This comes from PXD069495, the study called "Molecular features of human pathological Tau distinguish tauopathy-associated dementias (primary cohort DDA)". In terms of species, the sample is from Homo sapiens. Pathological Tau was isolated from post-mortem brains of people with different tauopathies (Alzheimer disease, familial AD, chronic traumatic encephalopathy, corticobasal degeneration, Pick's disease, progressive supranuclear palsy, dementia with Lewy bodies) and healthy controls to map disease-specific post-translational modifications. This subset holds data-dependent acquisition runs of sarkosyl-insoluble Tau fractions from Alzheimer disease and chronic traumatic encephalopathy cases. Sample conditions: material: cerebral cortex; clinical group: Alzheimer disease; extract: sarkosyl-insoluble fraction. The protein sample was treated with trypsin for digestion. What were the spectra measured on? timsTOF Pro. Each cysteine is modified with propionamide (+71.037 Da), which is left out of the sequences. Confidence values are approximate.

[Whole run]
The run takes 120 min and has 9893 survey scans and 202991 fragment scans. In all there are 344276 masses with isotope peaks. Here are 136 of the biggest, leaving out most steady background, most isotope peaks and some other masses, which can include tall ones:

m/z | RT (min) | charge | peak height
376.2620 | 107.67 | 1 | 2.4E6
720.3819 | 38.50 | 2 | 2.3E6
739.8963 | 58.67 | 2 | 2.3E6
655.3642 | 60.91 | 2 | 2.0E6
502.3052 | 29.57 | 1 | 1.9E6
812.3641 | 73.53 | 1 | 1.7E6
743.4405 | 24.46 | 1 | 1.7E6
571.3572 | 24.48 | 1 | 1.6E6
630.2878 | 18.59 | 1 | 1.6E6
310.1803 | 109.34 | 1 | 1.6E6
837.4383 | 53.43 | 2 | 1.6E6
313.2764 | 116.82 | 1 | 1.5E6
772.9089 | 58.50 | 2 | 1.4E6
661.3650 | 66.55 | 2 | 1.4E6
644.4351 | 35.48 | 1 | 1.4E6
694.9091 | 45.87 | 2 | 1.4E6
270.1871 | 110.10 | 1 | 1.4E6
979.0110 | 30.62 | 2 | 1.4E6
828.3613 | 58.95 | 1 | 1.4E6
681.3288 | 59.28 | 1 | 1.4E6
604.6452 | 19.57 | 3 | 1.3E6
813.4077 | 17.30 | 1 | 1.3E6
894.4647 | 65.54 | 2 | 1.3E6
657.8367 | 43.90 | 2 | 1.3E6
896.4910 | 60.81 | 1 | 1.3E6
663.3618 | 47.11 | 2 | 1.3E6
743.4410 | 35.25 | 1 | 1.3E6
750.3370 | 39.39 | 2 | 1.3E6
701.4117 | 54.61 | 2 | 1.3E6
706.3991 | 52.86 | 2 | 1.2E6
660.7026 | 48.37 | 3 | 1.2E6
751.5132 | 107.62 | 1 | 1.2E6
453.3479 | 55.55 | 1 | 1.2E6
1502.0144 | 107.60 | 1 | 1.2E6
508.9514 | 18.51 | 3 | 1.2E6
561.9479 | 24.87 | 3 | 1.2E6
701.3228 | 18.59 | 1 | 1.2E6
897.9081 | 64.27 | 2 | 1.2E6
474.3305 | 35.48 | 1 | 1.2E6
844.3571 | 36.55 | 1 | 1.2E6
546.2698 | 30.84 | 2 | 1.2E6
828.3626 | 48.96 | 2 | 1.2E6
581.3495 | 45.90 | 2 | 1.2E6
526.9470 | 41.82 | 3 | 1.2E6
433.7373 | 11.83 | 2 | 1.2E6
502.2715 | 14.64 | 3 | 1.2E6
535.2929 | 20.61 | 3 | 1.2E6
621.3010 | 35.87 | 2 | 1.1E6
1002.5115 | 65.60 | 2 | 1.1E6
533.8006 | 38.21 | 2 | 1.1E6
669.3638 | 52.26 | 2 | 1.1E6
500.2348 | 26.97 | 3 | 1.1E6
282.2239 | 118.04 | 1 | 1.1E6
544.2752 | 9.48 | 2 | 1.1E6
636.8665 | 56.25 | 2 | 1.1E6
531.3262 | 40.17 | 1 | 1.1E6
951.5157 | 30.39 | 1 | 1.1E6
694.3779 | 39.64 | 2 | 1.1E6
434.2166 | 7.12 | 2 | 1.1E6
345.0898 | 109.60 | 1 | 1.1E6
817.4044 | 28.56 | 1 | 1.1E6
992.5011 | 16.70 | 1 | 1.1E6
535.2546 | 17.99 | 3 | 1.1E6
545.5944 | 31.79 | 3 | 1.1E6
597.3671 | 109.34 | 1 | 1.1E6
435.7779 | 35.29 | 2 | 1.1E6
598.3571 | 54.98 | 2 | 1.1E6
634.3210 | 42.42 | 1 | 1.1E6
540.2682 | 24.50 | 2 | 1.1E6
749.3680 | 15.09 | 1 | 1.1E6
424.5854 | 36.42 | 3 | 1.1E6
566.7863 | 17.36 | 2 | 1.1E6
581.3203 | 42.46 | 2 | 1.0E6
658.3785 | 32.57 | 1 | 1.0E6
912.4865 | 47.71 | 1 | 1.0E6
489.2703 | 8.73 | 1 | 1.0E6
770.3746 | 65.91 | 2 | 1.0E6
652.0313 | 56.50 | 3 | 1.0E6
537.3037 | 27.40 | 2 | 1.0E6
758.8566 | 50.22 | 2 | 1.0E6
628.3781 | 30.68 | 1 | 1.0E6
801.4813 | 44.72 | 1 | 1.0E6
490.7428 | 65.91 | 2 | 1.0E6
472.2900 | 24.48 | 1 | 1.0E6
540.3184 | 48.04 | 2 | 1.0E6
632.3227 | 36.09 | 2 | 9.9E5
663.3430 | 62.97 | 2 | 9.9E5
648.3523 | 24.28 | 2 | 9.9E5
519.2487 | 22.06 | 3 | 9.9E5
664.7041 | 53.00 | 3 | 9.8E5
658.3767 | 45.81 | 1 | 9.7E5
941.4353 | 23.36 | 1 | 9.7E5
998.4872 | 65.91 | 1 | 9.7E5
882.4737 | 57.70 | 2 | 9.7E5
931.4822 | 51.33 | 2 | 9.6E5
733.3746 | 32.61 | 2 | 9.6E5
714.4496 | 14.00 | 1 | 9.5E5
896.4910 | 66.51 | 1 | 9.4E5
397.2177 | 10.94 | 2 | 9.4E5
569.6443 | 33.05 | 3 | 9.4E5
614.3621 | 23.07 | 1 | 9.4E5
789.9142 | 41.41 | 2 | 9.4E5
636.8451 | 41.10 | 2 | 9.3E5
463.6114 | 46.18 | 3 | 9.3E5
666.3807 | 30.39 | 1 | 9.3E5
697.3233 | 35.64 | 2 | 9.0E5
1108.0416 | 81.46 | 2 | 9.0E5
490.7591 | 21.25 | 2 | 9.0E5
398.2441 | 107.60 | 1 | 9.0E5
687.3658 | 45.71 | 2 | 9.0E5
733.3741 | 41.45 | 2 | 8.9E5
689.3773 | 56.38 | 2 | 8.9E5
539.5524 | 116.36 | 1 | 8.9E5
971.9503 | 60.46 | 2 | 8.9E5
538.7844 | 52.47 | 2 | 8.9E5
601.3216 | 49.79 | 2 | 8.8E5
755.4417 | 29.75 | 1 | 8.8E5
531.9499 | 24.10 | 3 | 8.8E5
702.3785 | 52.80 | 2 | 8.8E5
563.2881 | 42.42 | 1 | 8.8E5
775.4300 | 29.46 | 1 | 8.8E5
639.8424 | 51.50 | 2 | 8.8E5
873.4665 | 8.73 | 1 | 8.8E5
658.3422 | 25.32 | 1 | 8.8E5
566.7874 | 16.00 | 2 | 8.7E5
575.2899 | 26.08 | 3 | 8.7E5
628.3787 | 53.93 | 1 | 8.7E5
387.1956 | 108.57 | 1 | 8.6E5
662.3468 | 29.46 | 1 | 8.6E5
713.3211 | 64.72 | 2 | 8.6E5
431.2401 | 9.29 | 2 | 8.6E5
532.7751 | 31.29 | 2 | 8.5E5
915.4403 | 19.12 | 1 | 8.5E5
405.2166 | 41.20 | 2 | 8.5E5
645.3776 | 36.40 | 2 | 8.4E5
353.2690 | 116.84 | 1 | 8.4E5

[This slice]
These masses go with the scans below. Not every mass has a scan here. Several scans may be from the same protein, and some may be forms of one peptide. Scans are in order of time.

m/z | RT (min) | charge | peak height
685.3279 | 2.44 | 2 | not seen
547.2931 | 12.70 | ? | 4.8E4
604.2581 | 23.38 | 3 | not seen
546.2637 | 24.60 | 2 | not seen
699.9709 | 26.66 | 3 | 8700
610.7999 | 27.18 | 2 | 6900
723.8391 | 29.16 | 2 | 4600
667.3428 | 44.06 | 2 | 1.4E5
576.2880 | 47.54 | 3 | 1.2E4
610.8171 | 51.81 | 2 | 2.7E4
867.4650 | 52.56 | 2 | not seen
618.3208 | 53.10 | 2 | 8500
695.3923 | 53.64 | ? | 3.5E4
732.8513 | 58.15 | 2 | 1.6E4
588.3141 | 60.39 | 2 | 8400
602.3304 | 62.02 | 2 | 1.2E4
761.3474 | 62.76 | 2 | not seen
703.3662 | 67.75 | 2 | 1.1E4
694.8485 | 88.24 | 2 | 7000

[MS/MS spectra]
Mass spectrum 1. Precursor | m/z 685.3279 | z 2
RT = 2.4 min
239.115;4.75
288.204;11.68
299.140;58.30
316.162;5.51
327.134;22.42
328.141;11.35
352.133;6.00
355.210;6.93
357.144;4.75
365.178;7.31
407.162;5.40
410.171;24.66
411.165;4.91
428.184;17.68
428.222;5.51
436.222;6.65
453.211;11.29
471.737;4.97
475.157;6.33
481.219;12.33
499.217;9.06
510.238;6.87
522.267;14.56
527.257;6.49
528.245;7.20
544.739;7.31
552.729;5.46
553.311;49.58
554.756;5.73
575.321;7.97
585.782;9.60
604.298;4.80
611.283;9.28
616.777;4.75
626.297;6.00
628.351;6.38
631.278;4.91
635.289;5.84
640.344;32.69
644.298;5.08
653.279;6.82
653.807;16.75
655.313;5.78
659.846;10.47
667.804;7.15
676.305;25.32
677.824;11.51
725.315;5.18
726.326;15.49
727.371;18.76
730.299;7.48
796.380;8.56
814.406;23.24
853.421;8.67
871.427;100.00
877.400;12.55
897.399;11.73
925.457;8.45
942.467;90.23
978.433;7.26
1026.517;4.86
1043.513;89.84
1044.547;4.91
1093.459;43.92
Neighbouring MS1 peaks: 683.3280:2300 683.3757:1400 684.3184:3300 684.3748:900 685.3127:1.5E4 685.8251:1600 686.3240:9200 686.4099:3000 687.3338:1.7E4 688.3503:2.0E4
First choice: YYTAGSSSPTHAK (very high)
From: Claudin-11 (CLDN11, O75508)
Fragment ions: 355.21 is y3 | 553.31 is y5 | 640.34 is y6 | 727.37 is y7 | 814.41 is y8 | 871.43 is y9 | 436.22 is y9^2 | 942.47 is y10 | 471.74 is y10^2 | 1043.51 is y11 | 522.27 is y11^2 | 327.13 is b2 | 428.18 is b3 | 499.22 is b4 | 730.30 is b7 | 853.42 is y9-H2O | 410.17 is b3-H2O | 299.14 is a2 | 239.12 is int. TH

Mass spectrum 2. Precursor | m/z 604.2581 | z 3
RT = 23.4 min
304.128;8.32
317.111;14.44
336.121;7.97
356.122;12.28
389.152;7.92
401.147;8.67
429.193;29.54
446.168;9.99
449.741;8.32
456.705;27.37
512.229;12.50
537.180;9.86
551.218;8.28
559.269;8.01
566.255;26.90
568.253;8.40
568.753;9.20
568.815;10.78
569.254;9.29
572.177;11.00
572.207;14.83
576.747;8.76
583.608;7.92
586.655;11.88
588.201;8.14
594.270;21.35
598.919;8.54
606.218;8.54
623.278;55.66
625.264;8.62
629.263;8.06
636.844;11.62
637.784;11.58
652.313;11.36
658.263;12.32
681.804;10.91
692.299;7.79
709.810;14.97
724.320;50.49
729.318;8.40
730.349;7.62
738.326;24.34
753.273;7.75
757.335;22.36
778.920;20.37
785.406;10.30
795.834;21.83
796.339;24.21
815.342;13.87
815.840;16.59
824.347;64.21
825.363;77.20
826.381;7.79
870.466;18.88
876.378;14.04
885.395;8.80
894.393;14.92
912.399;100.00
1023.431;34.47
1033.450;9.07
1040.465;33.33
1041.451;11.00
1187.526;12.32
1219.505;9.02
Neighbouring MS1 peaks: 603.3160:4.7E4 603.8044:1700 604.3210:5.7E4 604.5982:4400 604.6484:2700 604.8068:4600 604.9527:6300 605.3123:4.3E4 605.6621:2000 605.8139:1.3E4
First choice: YGDGGSSFQSTTGHCVH (very high)
From: Heterogeneous nuclear ribonucleoprotein H2 (HNRNPH2, P55795)
Fragment ions: 429.19 is y3 | 566.26 is y4 | 623.28 is y5 | 724.32 is y6 | 825.36 is y7 | 912.40 is y8 | 456.71 is y8^2 | 1040.47 is y9 | 1187.53 is y10 | 594.27 is y10^2 | 637.78 is y11^2 | 709.81 is y13^2 | 738.33 is y14^2 | 795.83 is y15^2 | 824.35 is y16^2 | 336.12 is b3 | 894.39 is y8-H2O | 1023.43 is y9-NH3 | 512.23 is y9-NH3^2 | 629.26 is y11-NH3^2 | 729.32 is y14-H2O^2 | 815.34 is y16-H2O^2 | 815.84 is y16-NH3^2 | 606.22 is b7-H2O | 753.27 is b8-H2O | 317.11 is int. DGGS | 796.34 is y15^2+i

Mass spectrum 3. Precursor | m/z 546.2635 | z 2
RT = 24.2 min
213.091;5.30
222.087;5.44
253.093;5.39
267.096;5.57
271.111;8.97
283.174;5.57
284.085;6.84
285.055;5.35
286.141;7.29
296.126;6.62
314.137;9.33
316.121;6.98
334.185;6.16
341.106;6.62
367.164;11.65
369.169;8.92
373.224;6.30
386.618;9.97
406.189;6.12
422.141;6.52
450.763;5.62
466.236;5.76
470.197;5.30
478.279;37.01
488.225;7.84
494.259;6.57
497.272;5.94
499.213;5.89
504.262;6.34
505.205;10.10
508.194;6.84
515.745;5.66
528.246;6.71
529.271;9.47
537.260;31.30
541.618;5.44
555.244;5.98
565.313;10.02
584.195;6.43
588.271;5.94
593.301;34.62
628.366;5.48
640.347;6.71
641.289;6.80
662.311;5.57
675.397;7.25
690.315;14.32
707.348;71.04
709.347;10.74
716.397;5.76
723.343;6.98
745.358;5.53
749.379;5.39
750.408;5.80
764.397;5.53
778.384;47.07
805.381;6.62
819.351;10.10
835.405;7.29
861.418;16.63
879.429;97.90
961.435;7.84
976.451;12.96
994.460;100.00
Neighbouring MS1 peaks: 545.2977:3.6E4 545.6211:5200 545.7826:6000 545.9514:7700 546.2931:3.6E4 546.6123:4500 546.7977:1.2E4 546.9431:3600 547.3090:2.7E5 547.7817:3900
First choice: PDTANDGFVR (very high)
From: Heterogeneous nuclear ribonucleoprotein H2 (HNRNPH2, P55795) (or a close relative)
Fragment ions: 478.28 is y4 | 593.30 is y5 | 707.35 is y6 | 778.38 is y7 | 879.43 is y8 | 994.46 is y9 | 213.09 is b2 | 314.14 is b3 | 499.21 is b5 | 690.32 is y6-NH3 | 861.42 is y8-H2O | 976.45 is y9-H2O | 296.13 is b3-H2O | 367.16 is b4-H2O | 286.14 is a3 | 537.26 is precursor-H2O^2

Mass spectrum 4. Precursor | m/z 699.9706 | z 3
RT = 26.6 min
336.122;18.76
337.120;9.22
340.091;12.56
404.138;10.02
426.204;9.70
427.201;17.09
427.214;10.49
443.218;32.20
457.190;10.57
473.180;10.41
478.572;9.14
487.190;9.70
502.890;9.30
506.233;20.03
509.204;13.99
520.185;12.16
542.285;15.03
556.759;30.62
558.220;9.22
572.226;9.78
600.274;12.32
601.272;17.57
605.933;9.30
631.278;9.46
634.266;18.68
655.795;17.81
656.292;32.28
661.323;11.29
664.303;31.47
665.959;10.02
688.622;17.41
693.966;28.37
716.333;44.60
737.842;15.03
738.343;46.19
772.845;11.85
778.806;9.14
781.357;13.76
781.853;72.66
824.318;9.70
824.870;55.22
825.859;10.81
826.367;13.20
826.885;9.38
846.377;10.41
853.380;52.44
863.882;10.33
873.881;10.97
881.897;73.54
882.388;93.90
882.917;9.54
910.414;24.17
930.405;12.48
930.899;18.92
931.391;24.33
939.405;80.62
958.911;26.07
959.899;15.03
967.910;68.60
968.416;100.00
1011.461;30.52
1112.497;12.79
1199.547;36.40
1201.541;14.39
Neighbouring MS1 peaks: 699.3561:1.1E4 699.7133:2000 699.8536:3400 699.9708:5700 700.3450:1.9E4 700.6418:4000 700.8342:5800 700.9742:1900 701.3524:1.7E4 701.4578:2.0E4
Relative to scan 2, the neutral mass is about 287.14 Da heavier. Recurring here: scan 2's b3. Moved by the same mass: scan 2's y3 to 716.33 (y5 here), y4 to 853.38 (y6 here), y5 to 910.41 (y7 here), y6 to 1011.46 (y8 here), y7 to 1112.50 (y9 here).
First choice: YGDGGSSFQSTTGHCVHMR (very high)
From: Heterogeneous nuclear ribonucleoprotein H2 (HNRNPH2, P55795)
Fragment ions: 443.22 is y3 | 542.29 is y4 | 716.33 is y5 | 853.38 is y6 | 427.20 is y6^2 | 910.41 is y7 | 1011.46 is y8 | 506.23 is y8^2 | 1112.50 is y9 | 556.76 is y9^2 | 1199.55 is y10 | 600.27 is y10^2 | 664.30 is y11^2 | 737.84 is y12^2 | 781.36 is y13^2 | 824.87 is y14^2 | 881.90 is y16^2 | 939.41 is y17^2 | 967.91 is y18^2 | 336.12 is b3 | 778.81 is b15^2 | 655.80 is y11-NH3^2 | 772.85 is y13-NH3^2 | 930.41 is y17-H2O^2 | 930.90 is y17-NH3^2 | 958.91 is y18-H2O^2 | 693.97 is precursor-H2O^3 | 968.42 is y18^2+i

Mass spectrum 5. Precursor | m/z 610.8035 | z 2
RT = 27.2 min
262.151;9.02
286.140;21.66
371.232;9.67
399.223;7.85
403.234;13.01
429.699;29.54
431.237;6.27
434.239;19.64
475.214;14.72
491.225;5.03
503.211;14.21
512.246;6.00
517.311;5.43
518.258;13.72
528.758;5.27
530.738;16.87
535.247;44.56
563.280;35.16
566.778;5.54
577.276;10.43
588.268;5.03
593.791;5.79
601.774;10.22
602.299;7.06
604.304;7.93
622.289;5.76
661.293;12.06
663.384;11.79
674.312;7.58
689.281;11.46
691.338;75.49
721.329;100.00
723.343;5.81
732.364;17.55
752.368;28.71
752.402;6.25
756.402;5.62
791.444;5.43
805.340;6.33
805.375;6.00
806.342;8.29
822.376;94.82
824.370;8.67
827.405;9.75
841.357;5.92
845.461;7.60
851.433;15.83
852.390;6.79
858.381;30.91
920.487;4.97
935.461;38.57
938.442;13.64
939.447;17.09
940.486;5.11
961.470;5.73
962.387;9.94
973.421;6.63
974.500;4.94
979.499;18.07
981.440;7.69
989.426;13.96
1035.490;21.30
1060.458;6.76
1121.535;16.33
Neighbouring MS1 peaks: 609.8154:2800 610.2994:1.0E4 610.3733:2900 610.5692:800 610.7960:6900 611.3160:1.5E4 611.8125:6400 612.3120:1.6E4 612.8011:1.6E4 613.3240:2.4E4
First choice: VGEIMQETGTR (very high)
From: Vigilin (HDLBP, Q00341)
Fragment ions: 434.24 is y4 | 563.28 is y5 | 691.34 is y6 | 822.38 is y7 | 935.46 is y8 | 1121.54 is y10 | 286.14 is b3 | 399.22 is b4 | 674.31 is y6-NH3 | 805.34 is y7-NH3 | 512.25 is b5-H2O | 371.23 is a4

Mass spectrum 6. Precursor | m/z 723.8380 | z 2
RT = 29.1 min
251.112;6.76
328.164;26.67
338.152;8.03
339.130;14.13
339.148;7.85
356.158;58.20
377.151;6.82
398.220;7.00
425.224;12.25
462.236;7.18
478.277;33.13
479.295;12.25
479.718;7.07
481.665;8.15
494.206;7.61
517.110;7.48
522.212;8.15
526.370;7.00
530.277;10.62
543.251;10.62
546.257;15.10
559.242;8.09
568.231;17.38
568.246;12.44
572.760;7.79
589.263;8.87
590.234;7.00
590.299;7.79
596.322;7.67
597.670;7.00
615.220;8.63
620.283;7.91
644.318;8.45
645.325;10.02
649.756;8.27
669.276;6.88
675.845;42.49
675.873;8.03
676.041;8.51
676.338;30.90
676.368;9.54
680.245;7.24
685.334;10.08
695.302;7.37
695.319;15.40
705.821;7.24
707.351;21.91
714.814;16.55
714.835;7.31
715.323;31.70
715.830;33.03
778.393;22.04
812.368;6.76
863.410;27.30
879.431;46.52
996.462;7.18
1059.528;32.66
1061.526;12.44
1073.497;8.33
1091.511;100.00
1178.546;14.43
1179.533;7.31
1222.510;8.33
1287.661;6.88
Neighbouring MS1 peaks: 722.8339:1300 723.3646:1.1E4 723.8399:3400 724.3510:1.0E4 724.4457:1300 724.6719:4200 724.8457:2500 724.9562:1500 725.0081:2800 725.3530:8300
Relative to scan 3, the neutral mass is about 355.15 Da heavier. Recurring here: scan 3's y4, y6, y7 and y8. Shifted by that mass: scan 3's b2 to 568.23 (b6 here), b3 to 669.28 (b7 here).
First choice: GPNSPDTANDGFVR (very high)
From: Heterogeneous nuclear ribonucleoprotein H2 (HNRNPH2, P55795) (or a close relative)
Fragment ions: 478.28 is y4 | 707.35 is y6 | 778.39 is y7 | 879.43 is y8 | 1091.51 is y10 | 546.26 is y10^2 | 1178.55 is y11 | 695.32 is y13^2 | 356.16 is b4 | 568.23 is b6 | 669.28 is b7 | 1073.50 is y10-H2O | 251.11 is b3-H2O | 338.15 is b4-H2O | 339.13 is b4-NH3 | 328.16 is a4 | 714.84 is precursor-H2O^2 | 715.32 is precursor-NH3^2 | 715.83 is precursor-NH3^2+i

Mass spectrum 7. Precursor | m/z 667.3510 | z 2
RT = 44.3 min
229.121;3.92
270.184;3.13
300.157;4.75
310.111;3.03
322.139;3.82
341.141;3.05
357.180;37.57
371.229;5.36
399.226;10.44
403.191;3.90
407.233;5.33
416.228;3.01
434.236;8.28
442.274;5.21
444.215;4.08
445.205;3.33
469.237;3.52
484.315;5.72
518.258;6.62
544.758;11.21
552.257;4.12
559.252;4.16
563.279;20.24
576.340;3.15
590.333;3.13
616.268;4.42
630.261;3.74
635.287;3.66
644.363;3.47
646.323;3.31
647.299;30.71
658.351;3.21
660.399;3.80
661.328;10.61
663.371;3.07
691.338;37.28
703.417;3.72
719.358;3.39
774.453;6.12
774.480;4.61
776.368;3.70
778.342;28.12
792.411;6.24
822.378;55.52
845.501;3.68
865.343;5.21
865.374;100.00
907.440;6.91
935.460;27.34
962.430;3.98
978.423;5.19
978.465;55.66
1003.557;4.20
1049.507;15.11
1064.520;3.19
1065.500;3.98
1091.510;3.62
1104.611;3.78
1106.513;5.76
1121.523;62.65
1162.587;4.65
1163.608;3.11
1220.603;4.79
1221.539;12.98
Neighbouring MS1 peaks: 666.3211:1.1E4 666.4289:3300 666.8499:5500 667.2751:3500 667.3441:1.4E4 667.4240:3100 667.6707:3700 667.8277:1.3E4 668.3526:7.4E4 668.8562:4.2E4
Compared with scan 5, this peptide measures about 113.10 Da heavier. Recurring here: scan 5's y4, y5, y6, y7, y8 and y10. Shifted by that mass: that scan's b3 to 399.23 (b4 here).
First choice: LVGEIMQETGTR (very high)
From: Vigilin (HDLBP, Q00341)
Fragment ions: 434.24 is y4 | 563.28 is y5 | 691.34 is y6 | 822.38 is y7 | 935.46 is y8 | 1064.52 is y9 | 1121.52 is y10 | 1220.60 is y11 | 270.18 is b3 | 399.23 is b4 | 416.23 is y4-H2O | 552.26 is y10-H2O^2 | 371.23 is a4 | 300.16 is int. GEI
Probably mixed in: IDQISMEEVDR, 2+, precursor 667.82. Ions: 357.18 is b3 | 518.26 is y4 | 647.30 is y5 | 778.34 is y6 | 865.37 is y7 | 1106.51 is y9 | 1221.54 is y10

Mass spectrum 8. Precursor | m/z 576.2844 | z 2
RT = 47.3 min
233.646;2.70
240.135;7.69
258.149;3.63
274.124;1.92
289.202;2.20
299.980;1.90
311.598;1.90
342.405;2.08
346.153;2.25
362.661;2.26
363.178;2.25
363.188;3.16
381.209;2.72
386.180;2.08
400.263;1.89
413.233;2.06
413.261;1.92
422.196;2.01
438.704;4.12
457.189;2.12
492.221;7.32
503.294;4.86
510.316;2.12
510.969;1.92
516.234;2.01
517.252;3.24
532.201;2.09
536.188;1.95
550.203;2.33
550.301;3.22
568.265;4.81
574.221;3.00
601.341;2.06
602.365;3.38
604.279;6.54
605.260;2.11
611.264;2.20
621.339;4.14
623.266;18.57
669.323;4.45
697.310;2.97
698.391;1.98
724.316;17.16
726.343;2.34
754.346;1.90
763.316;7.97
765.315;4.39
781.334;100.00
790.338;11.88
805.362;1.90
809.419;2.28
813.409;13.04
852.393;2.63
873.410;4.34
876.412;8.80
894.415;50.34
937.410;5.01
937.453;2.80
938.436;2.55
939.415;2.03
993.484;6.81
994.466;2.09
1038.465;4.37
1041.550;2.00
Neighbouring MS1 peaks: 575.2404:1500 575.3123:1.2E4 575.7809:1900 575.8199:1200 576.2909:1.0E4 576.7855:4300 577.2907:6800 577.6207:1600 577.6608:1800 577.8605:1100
First choice: ASVLGTMEMGR (very high)
From: Aflatoxin B1 aldehyde reductase member 2 (AKR7A2, O43488)
Fragment ions: 363.18 is y3 | 492.22 is y4 | 623.27 is y5 | 724.32 is y6 | 362.66 is y6^2 | 781.33 is y7 | 894.42 is y8 | 993.48 is y9 | 258.15 is b3 | 346.15 is y3-NH3 | 605.26 is y5-H2O | 763.32 is y7-H2O | 876.41 is y8-H2O | 438.70 is y8-H2O^2 | 240.14 is b3-H2O

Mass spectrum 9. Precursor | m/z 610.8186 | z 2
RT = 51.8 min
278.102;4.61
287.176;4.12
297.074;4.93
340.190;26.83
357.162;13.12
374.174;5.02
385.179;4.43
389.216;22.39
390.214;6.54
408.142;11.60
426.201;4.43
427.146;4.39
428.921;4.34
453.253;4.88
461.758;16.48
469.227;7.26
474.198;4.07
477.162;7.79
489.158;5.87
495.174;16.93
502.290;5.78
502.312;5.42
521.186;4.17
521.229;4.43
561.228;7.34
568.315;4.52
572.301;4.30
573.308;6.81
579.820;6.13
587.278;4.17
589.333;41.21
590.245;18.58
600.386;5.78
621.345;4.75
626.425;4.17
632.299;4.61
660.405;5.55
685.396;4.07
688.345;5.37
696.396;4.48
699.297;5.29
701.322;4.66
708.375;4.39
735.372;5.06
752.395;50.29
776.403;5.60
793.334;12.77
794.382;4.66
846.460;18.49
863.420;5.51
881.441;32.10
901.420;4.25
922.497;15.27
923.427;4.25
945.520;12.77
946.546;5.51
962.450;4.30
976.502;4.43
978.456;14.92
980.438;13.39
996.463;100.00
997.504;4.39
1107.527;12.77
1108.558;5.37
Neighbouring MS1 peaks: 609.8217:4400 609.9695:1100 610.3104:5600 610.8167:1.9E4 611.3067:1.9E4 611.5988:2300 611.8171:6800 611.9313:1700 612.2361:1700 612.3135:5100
First choice: CTVGEITDALK (high)
From: Methylmalonyl-CoA mutase, mitochondrial (MMUT, P22033)
Fragment ions: 660.41 is y6 | 846.46 is y8 | 945.52 is y9 | 561.23 is b5 | 357.16 is b3-H2O

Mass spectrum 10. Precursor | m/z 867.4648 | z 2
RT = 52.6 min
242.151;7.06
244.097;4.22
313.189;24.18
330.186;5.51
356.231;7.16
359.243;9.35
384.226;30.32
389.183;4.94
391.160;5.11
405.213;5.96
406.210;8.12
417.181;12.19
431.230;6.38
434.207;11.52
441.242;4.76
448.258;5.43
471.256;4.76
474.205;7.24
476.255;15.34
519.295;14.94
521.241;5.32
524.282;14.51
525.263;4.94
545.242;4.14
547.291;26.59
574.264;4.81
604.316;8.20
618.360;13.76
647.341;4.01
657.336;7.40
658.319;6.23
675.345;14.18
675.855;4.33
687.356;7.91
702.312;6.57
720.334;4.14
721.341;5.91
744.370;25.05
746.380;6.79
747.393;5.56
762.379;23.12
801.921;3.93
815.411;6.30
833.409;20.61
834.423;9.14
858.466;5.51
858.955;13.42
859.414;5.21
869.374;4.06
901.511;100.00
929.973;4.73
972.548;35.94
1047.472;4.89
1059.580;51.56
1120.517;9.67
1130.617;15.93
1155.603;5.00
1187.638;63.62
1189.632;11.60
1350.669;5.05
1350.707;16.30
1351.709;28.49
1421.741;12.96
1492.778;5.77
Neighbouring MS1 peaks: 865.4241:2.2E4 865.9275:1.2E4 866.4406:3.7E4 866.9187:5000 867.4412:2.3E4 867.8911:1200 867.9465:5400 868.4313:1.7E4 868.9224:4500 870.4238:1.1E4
First choice: LQAAYGASAPSVTSAALR (very high)
From: Aflatoxin B1 aldehyde reductase member 2 (AKR7A2, O43488)
Fragment ions: 359.24 is y3 | 618.36 is y6 | 901.51 is y9 | 972.55 is y10 | 1059.58 is y11 | 1130.62 is y12 | 1187.64 is y13 | 1350.71 is y14 | 675.86 is y14^2 | 1421.74 is y15 | 1492.78 is y16 | 242.15 is b2 | 313.19 is b3 | 384.23 is b4 | 547.29 is b5 | 604.32 is b6 | 675.35 is b7 | 762.38 is b8 | 833.41 is b9 | 801.92 is y17-H2O^2 | 657.34 is b7-H2O | 658.32 is b7-NH3 | 744.37 is b8-H2O | 815.41 is b9-H2O | 356.23 is a4 | 519.30 is a5 | 858.47 is precursor-H2O^2 | 858.96 is precursor-NH3^2 | 434.21 is int. QAAY

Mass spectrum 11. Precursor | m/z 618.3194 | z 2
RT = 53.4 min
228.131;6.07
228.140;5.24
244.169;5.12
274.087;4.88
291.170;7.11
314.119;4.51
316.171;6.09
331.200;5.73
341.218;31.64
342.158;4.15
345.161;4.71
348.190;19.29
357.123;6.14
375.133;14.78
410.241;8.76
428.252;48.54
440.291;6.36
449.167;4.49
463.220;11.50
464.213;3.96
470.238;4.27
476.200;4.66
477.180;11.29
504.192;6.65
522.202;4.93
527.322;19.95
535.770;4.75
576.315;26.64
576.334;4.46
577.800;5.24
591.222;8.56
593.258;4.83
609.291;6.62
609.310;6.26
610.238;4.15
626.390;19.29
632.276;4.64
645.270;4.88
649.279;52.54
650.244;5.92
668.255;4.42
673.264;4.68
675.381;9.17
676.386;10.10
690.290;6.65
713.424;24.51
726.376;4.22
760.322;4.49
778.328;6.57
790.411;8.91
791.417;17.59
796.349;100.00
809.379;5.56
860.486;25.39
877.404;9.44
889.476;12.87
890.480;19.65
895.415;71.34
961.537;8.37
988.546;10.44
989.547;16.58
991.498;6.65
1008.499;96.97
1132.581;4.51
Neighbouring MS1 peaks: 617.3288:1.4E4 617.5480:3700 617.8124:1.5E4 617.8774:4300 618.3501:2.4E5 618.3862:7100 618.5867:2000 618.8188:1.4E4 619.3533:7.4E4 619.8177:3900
First choice: NILVFGEDGSGK (very high)
From: Cytoplasmic dynein 1 light intermediate chain 2 (DYNC1LI2, O43237)
Fragment ions: 291.17 is y3 | 348.19 is y4 | 463.22 is y5 | 649.28 is y7 | 796.35 is y8 | 895.42 is y9 | 1008.50 is y10 | 228.13 is b2 | 341.22 is b3 | 440.29 is b4 | 778.33 is y8-H2O | 877.40 is y9-H2O | 609.31 is precursor-H2O^2 | 449.17 is int. FGED
Probably mixed in: CAVVDVPFGGAK, 2+, precursor 617.32. Ions: 345.16 is b3 | 576.32 is y6 | 675.38 is y7 | 790.41 is y8 | 889.48 is y9 | 988.55 is y10

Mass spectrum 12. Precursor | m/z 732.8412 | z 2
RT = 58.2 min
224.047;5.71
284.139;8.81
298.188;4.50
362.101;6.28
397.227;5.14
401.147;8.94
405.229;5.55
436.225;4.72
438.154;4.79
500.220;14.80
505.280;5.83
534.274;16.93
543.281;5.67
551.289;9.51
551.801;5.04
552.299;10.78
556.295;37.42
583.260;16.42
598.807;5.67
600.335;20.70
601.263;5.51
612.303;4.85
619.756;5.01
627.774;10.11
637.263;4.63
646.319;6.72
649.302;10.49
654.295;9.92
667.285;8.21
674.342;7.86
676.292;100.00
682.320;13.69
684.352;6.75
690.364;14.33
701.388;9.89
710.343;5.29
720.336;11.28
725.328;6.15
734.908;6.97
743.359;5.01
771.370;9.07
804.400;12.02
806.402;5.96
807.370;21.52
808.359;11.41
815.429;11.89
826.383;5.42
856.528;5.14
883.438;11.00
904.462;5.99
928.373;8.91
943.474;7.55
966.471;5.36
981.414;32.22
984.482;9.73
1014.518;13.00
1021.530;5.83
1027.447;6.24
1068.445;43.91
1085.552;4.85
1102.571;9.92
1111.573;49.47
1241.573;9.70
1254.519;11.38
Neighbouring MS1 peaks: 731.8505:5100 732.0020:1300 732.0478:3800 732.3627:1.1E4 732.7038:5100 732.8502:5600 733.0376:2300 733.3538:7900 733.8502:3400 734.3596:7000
First choice: LPWSCSADEVMR (very high)
From: Heterogeneous nuclear ribonucleoprotein H2 (HNRNPH2, P55795)
Fragment ions: 405.23 is y3 | 534.27 is y4 | 649.30 is y5 | 720.34 is y6 | 807.37 is y7 | 981.41 is y8 | 1068.45 is y9 | 1254.52 is y10 | 627.77 is y10^2 | 676.29 is y11^2 | 397.23 is b3 | 667.29 is y11-H2O^2

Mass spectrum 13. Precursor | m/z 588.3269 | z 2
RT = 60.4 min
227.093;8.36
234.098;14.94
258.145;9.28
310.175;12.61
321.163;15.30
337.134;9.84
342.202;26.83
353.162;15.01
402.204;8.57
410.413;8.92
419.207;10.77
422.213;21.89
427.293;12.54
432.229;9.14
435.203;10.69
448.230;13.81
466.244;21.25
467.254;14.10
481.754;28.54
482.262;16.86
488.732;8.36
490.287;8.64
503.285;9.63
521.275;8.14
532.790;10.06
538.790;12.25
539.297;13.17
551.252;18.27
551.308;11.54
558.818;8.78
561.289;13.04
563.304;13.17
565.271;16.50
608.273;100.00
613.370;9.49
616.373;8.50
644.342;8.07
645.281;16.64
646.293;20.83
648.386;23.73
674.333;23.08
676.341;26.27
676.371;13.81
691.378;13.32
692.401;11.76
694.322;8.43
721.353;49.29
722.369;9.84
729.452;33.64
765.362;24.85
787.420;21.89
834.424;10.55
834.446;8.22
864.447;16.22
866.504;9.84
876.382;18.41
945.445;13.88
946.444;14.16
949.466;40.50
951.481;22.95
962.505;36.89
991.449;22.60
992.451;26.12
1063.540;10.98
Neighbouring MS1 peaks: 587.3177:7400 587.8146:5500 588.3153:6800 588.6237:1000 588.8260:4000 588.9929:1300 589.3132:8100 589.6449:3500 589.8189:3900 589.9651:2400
First choice: ILDILGETCK (very high)
From: Scaffold attachment factor B1 (SAFB, Q15424) (or a close relative)
Fragment ions: 321.16 is y2 | 422.21 is y3 | 551.25 is y4 | 608.27 is y5 | 721.35 is y6 | 834.45 is y7 | 949.47 is y8 | 342.20 is b3

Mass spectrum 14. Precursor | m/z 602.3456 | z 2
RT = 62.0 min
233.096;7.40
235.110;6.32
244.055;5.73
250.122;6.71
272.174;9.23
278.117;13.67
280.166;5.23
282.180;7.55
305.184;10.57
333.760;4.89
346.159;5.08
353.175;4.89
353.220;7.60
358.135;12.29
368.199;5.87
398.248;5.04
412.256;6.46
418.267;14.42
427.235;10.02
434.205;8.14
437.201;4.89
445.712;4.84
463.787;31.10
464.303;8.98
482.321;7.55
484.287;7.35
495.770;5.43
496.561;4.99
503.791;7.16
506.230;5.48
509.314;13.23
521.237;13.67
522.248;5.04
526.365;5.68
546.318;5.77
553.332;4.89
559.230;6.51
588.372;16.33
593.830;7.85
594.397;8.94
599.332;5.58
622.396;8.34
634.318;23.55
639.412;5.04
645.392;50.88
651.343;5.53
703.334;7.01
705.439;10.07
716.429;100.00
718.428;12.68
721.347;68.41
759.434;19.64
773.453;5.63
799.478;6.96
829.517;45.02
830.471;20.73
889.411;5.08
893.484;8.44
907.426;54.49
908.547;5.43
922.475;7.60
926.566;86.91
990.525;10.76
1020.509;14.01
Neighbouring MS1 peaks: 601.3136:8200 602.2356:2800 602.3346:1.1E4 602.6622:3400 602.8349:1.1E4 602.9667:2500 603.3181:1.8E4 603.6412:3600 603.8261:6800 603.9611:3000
First choice: YNPLAGGLLTGK (very high)
From: Aflatoxin B1 aldehyde reductase member 2 (AKR7A2, O43488) (or a close relative)
Fragment ions: 305.18 is y3 | 418.27 is y4 | 588.37 is y6 | 645.39 is y7 | 716.43 is y8 | 829.52 is y9 | 926.57 is y10 | 463.79 is y10^2 | 278.12 is b2 | 908.55 is y10-H2O | 358.14 is b3-NH3 | 250.12 is a2 | 593.83 is precursor-NH3^2 | 282.18 is int. PLA

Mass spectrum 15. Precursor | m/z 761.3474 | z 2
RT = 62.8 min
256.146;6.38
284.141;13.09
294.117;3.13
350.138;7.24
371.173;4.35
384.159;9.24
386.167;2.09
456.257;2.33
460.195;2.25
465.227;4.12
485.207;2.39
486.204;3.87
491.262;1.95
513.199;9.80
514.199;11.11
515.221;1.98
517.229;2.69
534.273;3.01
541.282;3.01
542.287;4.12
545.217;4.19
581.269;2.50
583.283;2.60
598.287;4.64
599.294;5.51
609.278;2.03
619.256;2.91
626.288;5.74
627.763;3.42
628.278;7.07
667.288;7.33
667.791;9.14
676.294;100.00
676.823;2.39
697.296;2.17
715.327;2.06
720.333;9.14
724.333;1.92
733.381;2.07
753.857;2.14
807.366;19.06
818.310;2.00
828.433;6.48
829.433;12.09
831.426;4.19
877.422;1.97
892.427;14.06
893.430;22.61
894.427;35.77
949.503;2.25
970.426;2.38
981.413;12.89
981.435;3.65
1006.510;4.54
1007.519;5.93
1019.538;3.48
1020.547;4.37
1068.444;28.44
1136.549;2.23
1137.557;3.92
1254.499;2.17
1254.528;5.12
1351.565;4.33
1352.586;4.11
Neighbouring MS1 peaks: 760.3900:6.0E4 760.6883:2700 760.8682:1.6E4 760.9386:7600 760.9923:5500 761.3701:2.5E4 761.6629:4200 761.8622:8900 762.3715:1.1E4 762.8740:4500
Against scan 12, the neutral mass is about 57.01 Da heavier. Recurring here: that scan's y4, y6, y7, y8, y9, y10, y10^2 and y11^2.
First choice: GLPWSCSADEVMR (very high)
From: Heterogeneous nuclear ribonucleoprotein H2 (HNRNPH2, P55795)
Fragment ions: 534.27 is y4 | 720.33 is y6 | 807.37 is y7 | 981.41 is y8 | 1068.44 is y9 | 1254.53 is y10 | 627.76 is y10^2 | 1351.57 is y11 | 676.29 is y11^2 | 541.28 is b5 | 715.33 is b6 | 619.26 is y10-NH3^2 | 667.29 is y11-H2O^2 | 667.79 is y11-NH3^2 | 724.33 is y12-NH3^2 | 970.43 is b9-H2O | 256.15 is int. PW-CO | 284.14 is int. PW | 371.17 is int. PWS | 545.22 is int. PWSC

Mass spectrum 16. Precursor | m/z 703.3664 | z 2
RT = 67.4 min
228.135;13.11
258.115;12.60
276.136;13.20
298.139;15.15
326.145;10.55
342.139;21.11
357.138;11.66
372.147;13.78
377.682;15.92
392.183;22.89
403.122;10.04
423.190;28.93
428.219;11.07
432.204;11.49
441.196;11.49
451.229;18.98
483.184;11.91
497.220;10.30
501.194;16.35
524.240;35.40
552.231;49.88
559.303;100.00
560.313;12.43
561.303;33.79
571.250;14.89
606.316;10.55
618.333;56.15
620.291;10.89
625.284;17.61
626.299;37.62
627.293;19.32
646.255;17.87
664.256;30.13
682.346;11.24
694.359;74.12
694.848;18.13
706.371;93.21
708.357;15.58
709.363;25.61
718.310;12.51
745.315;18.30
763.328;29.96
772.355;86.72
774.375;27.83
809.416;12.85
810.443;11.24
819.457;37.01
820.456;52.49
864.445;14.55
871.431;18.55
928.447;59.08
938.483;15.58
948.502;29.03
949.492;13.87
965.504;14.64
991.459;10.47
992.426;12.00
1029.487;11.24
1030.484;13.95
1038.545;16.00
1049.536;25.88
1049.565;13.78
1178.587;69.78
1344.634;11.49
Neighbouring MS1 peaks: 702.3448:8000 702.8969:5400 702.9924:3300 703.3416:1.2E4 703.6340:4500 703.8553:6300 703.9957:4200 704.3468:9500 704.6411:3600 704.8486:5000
First choice: QVETELFPCLR (very high)
From: Aflatoxin B1 aldehyde reductase member 2 (AKR7A2, O43488) (or a close relative)
Fragment ions: 559.30 is y4 | 706.37 is y5 | 819.46 is y6 | 948.50 is y7 | 1049.54 is y8 | 1178.59 is y9 | 228.14 is b2 | 441.20 is b4-NH3 | 682.35 is b6-H2O | 694.36 is precursor-H2O^2 | 694.85 is precursor-NH3^2

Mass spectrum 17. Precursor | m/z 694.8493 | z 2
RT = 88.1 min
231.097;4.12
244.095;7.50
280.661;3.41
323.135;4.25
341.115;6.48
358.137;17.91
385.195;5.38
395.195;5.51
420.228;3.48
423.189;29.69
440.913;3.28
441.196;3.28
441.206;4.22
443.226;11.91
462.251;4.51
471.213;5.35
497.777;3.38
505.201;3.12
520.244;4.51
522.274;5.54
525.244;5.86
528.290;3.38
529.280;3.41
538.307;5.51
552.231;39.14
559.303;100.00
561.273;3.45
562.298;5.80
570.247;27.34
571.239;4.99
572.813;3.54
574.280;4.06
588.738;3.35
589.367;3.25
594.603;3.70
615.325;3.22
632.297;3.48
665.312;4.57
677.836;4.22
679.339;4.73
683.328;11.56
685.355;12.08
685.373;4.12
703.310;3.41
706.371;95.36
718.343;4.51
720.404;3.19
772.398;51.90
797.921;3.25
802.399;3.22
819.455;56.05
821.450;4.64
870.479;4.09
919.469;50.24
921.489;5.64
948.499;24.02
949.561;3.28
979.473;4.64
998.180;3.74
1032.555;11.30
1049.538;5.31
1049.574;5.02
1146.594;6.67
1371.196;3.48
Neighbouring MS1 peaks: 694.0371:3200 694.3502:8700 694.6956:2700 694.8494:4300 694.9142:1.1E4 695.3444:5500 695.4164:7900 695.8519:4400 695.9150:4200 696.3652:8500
Compared with scan 16, the neutral mass is about 17.03 Da lighter. Recurring here: scan 16's y4, y5, y6, y7 and y8.
First choice: [Gln->pyro-Glu]-QVETELFPCLR (very high)
From: Aflatoxin B1 aldehyde reductase member 2 (AKR7A2, O43488) (or a close relative)
Fragment ions: 462.25 is y3 | 559.30 is y4 | 706.37 is y5 | 819.46 is y6 | 948.50 is y7 | 1049.54 is y8 | 441.20 is b4 | 570.25 is b5 | 683.33 is b6 | 423.19 is b4-H2O | 552.23 is b5-H2O | 665.31 is b6-H2O | 231.10 is int. ET

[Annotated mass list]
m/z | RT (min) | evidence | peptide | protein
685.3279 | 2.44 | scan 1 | YYTAGSSSPTHAK | CLDN11
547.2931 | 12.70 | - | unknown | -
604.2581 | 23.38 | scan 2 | YGDGGSSFQSTTGHCVH | HNRNPH2
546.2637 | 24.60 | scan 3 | PDTANDGFVR | HNRNPH2 (or a close relative)
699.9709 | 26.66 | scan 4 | YGDGGSSFQSTTGHCVHMR | HNRNPH2
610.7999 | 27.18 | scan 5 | VGEIMQETGTR | HDLBP
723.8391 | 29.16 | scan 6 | GPNSPDTANDGFVR | HNRNPH2 (or a close relative)
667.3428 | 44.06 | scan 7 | LVGEIMQETGTR | HDLBP
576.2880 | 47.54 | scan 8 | ASVLGTMEMGR | AKR7A2
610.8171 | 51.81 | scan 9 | CTVGEITDALK | MMUT
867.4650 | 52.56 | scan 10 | LQAAYGASAPSVTSAALR | AKR7A2
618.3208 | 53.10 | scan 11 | NILVFGEDGSGK | DYNC1LI2
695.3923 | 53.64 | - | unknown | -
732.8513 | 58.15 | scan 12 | LPWSCSADEVMR | HNRNPH2
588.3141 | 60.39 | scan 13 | ILDILGETCK | SAFB (or a close relative)
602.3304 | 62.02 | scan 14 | YNPLAGGLLTGK | AKR7A2 (or a close relative)
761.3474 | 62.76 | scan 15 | GLPWSCSADEVMR | HNRNPH2
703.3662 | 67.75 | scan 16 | QVETELFPCLR | AKR7A2 (or a close relative)
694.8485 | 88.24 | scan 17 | [Gln->pyro-Glu]-QVETELFPCLR | AKR7A2 (or a close relative)

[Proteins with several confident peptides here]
- Scans 2, 3, 4, 6, 12 and 15: 6 peptides of Heterogeneous nuclear ribonucleoprotein H2 (HNRNPH2, P55795). These scans cover residues 17-29, 101-114 and 276-294 of its 449 residues. 2 of the peptides could also come from a close relative.
- Scans 5 and 7: 2 peptides of Vigilin (HDLBP, Q00341). These scans cover residues 244-255 of its 1268 residues.
- Scans 8, 10, 14, 16 and 17: 4 peptides of Aflatoxin B1 aldehyde reductase member 2 (AKR7A2, O43488). These scans cover residues 39-49, 206-216, 225-236 and 280-297 of its 359 residues. 2 of the peptides could also come from a close relative.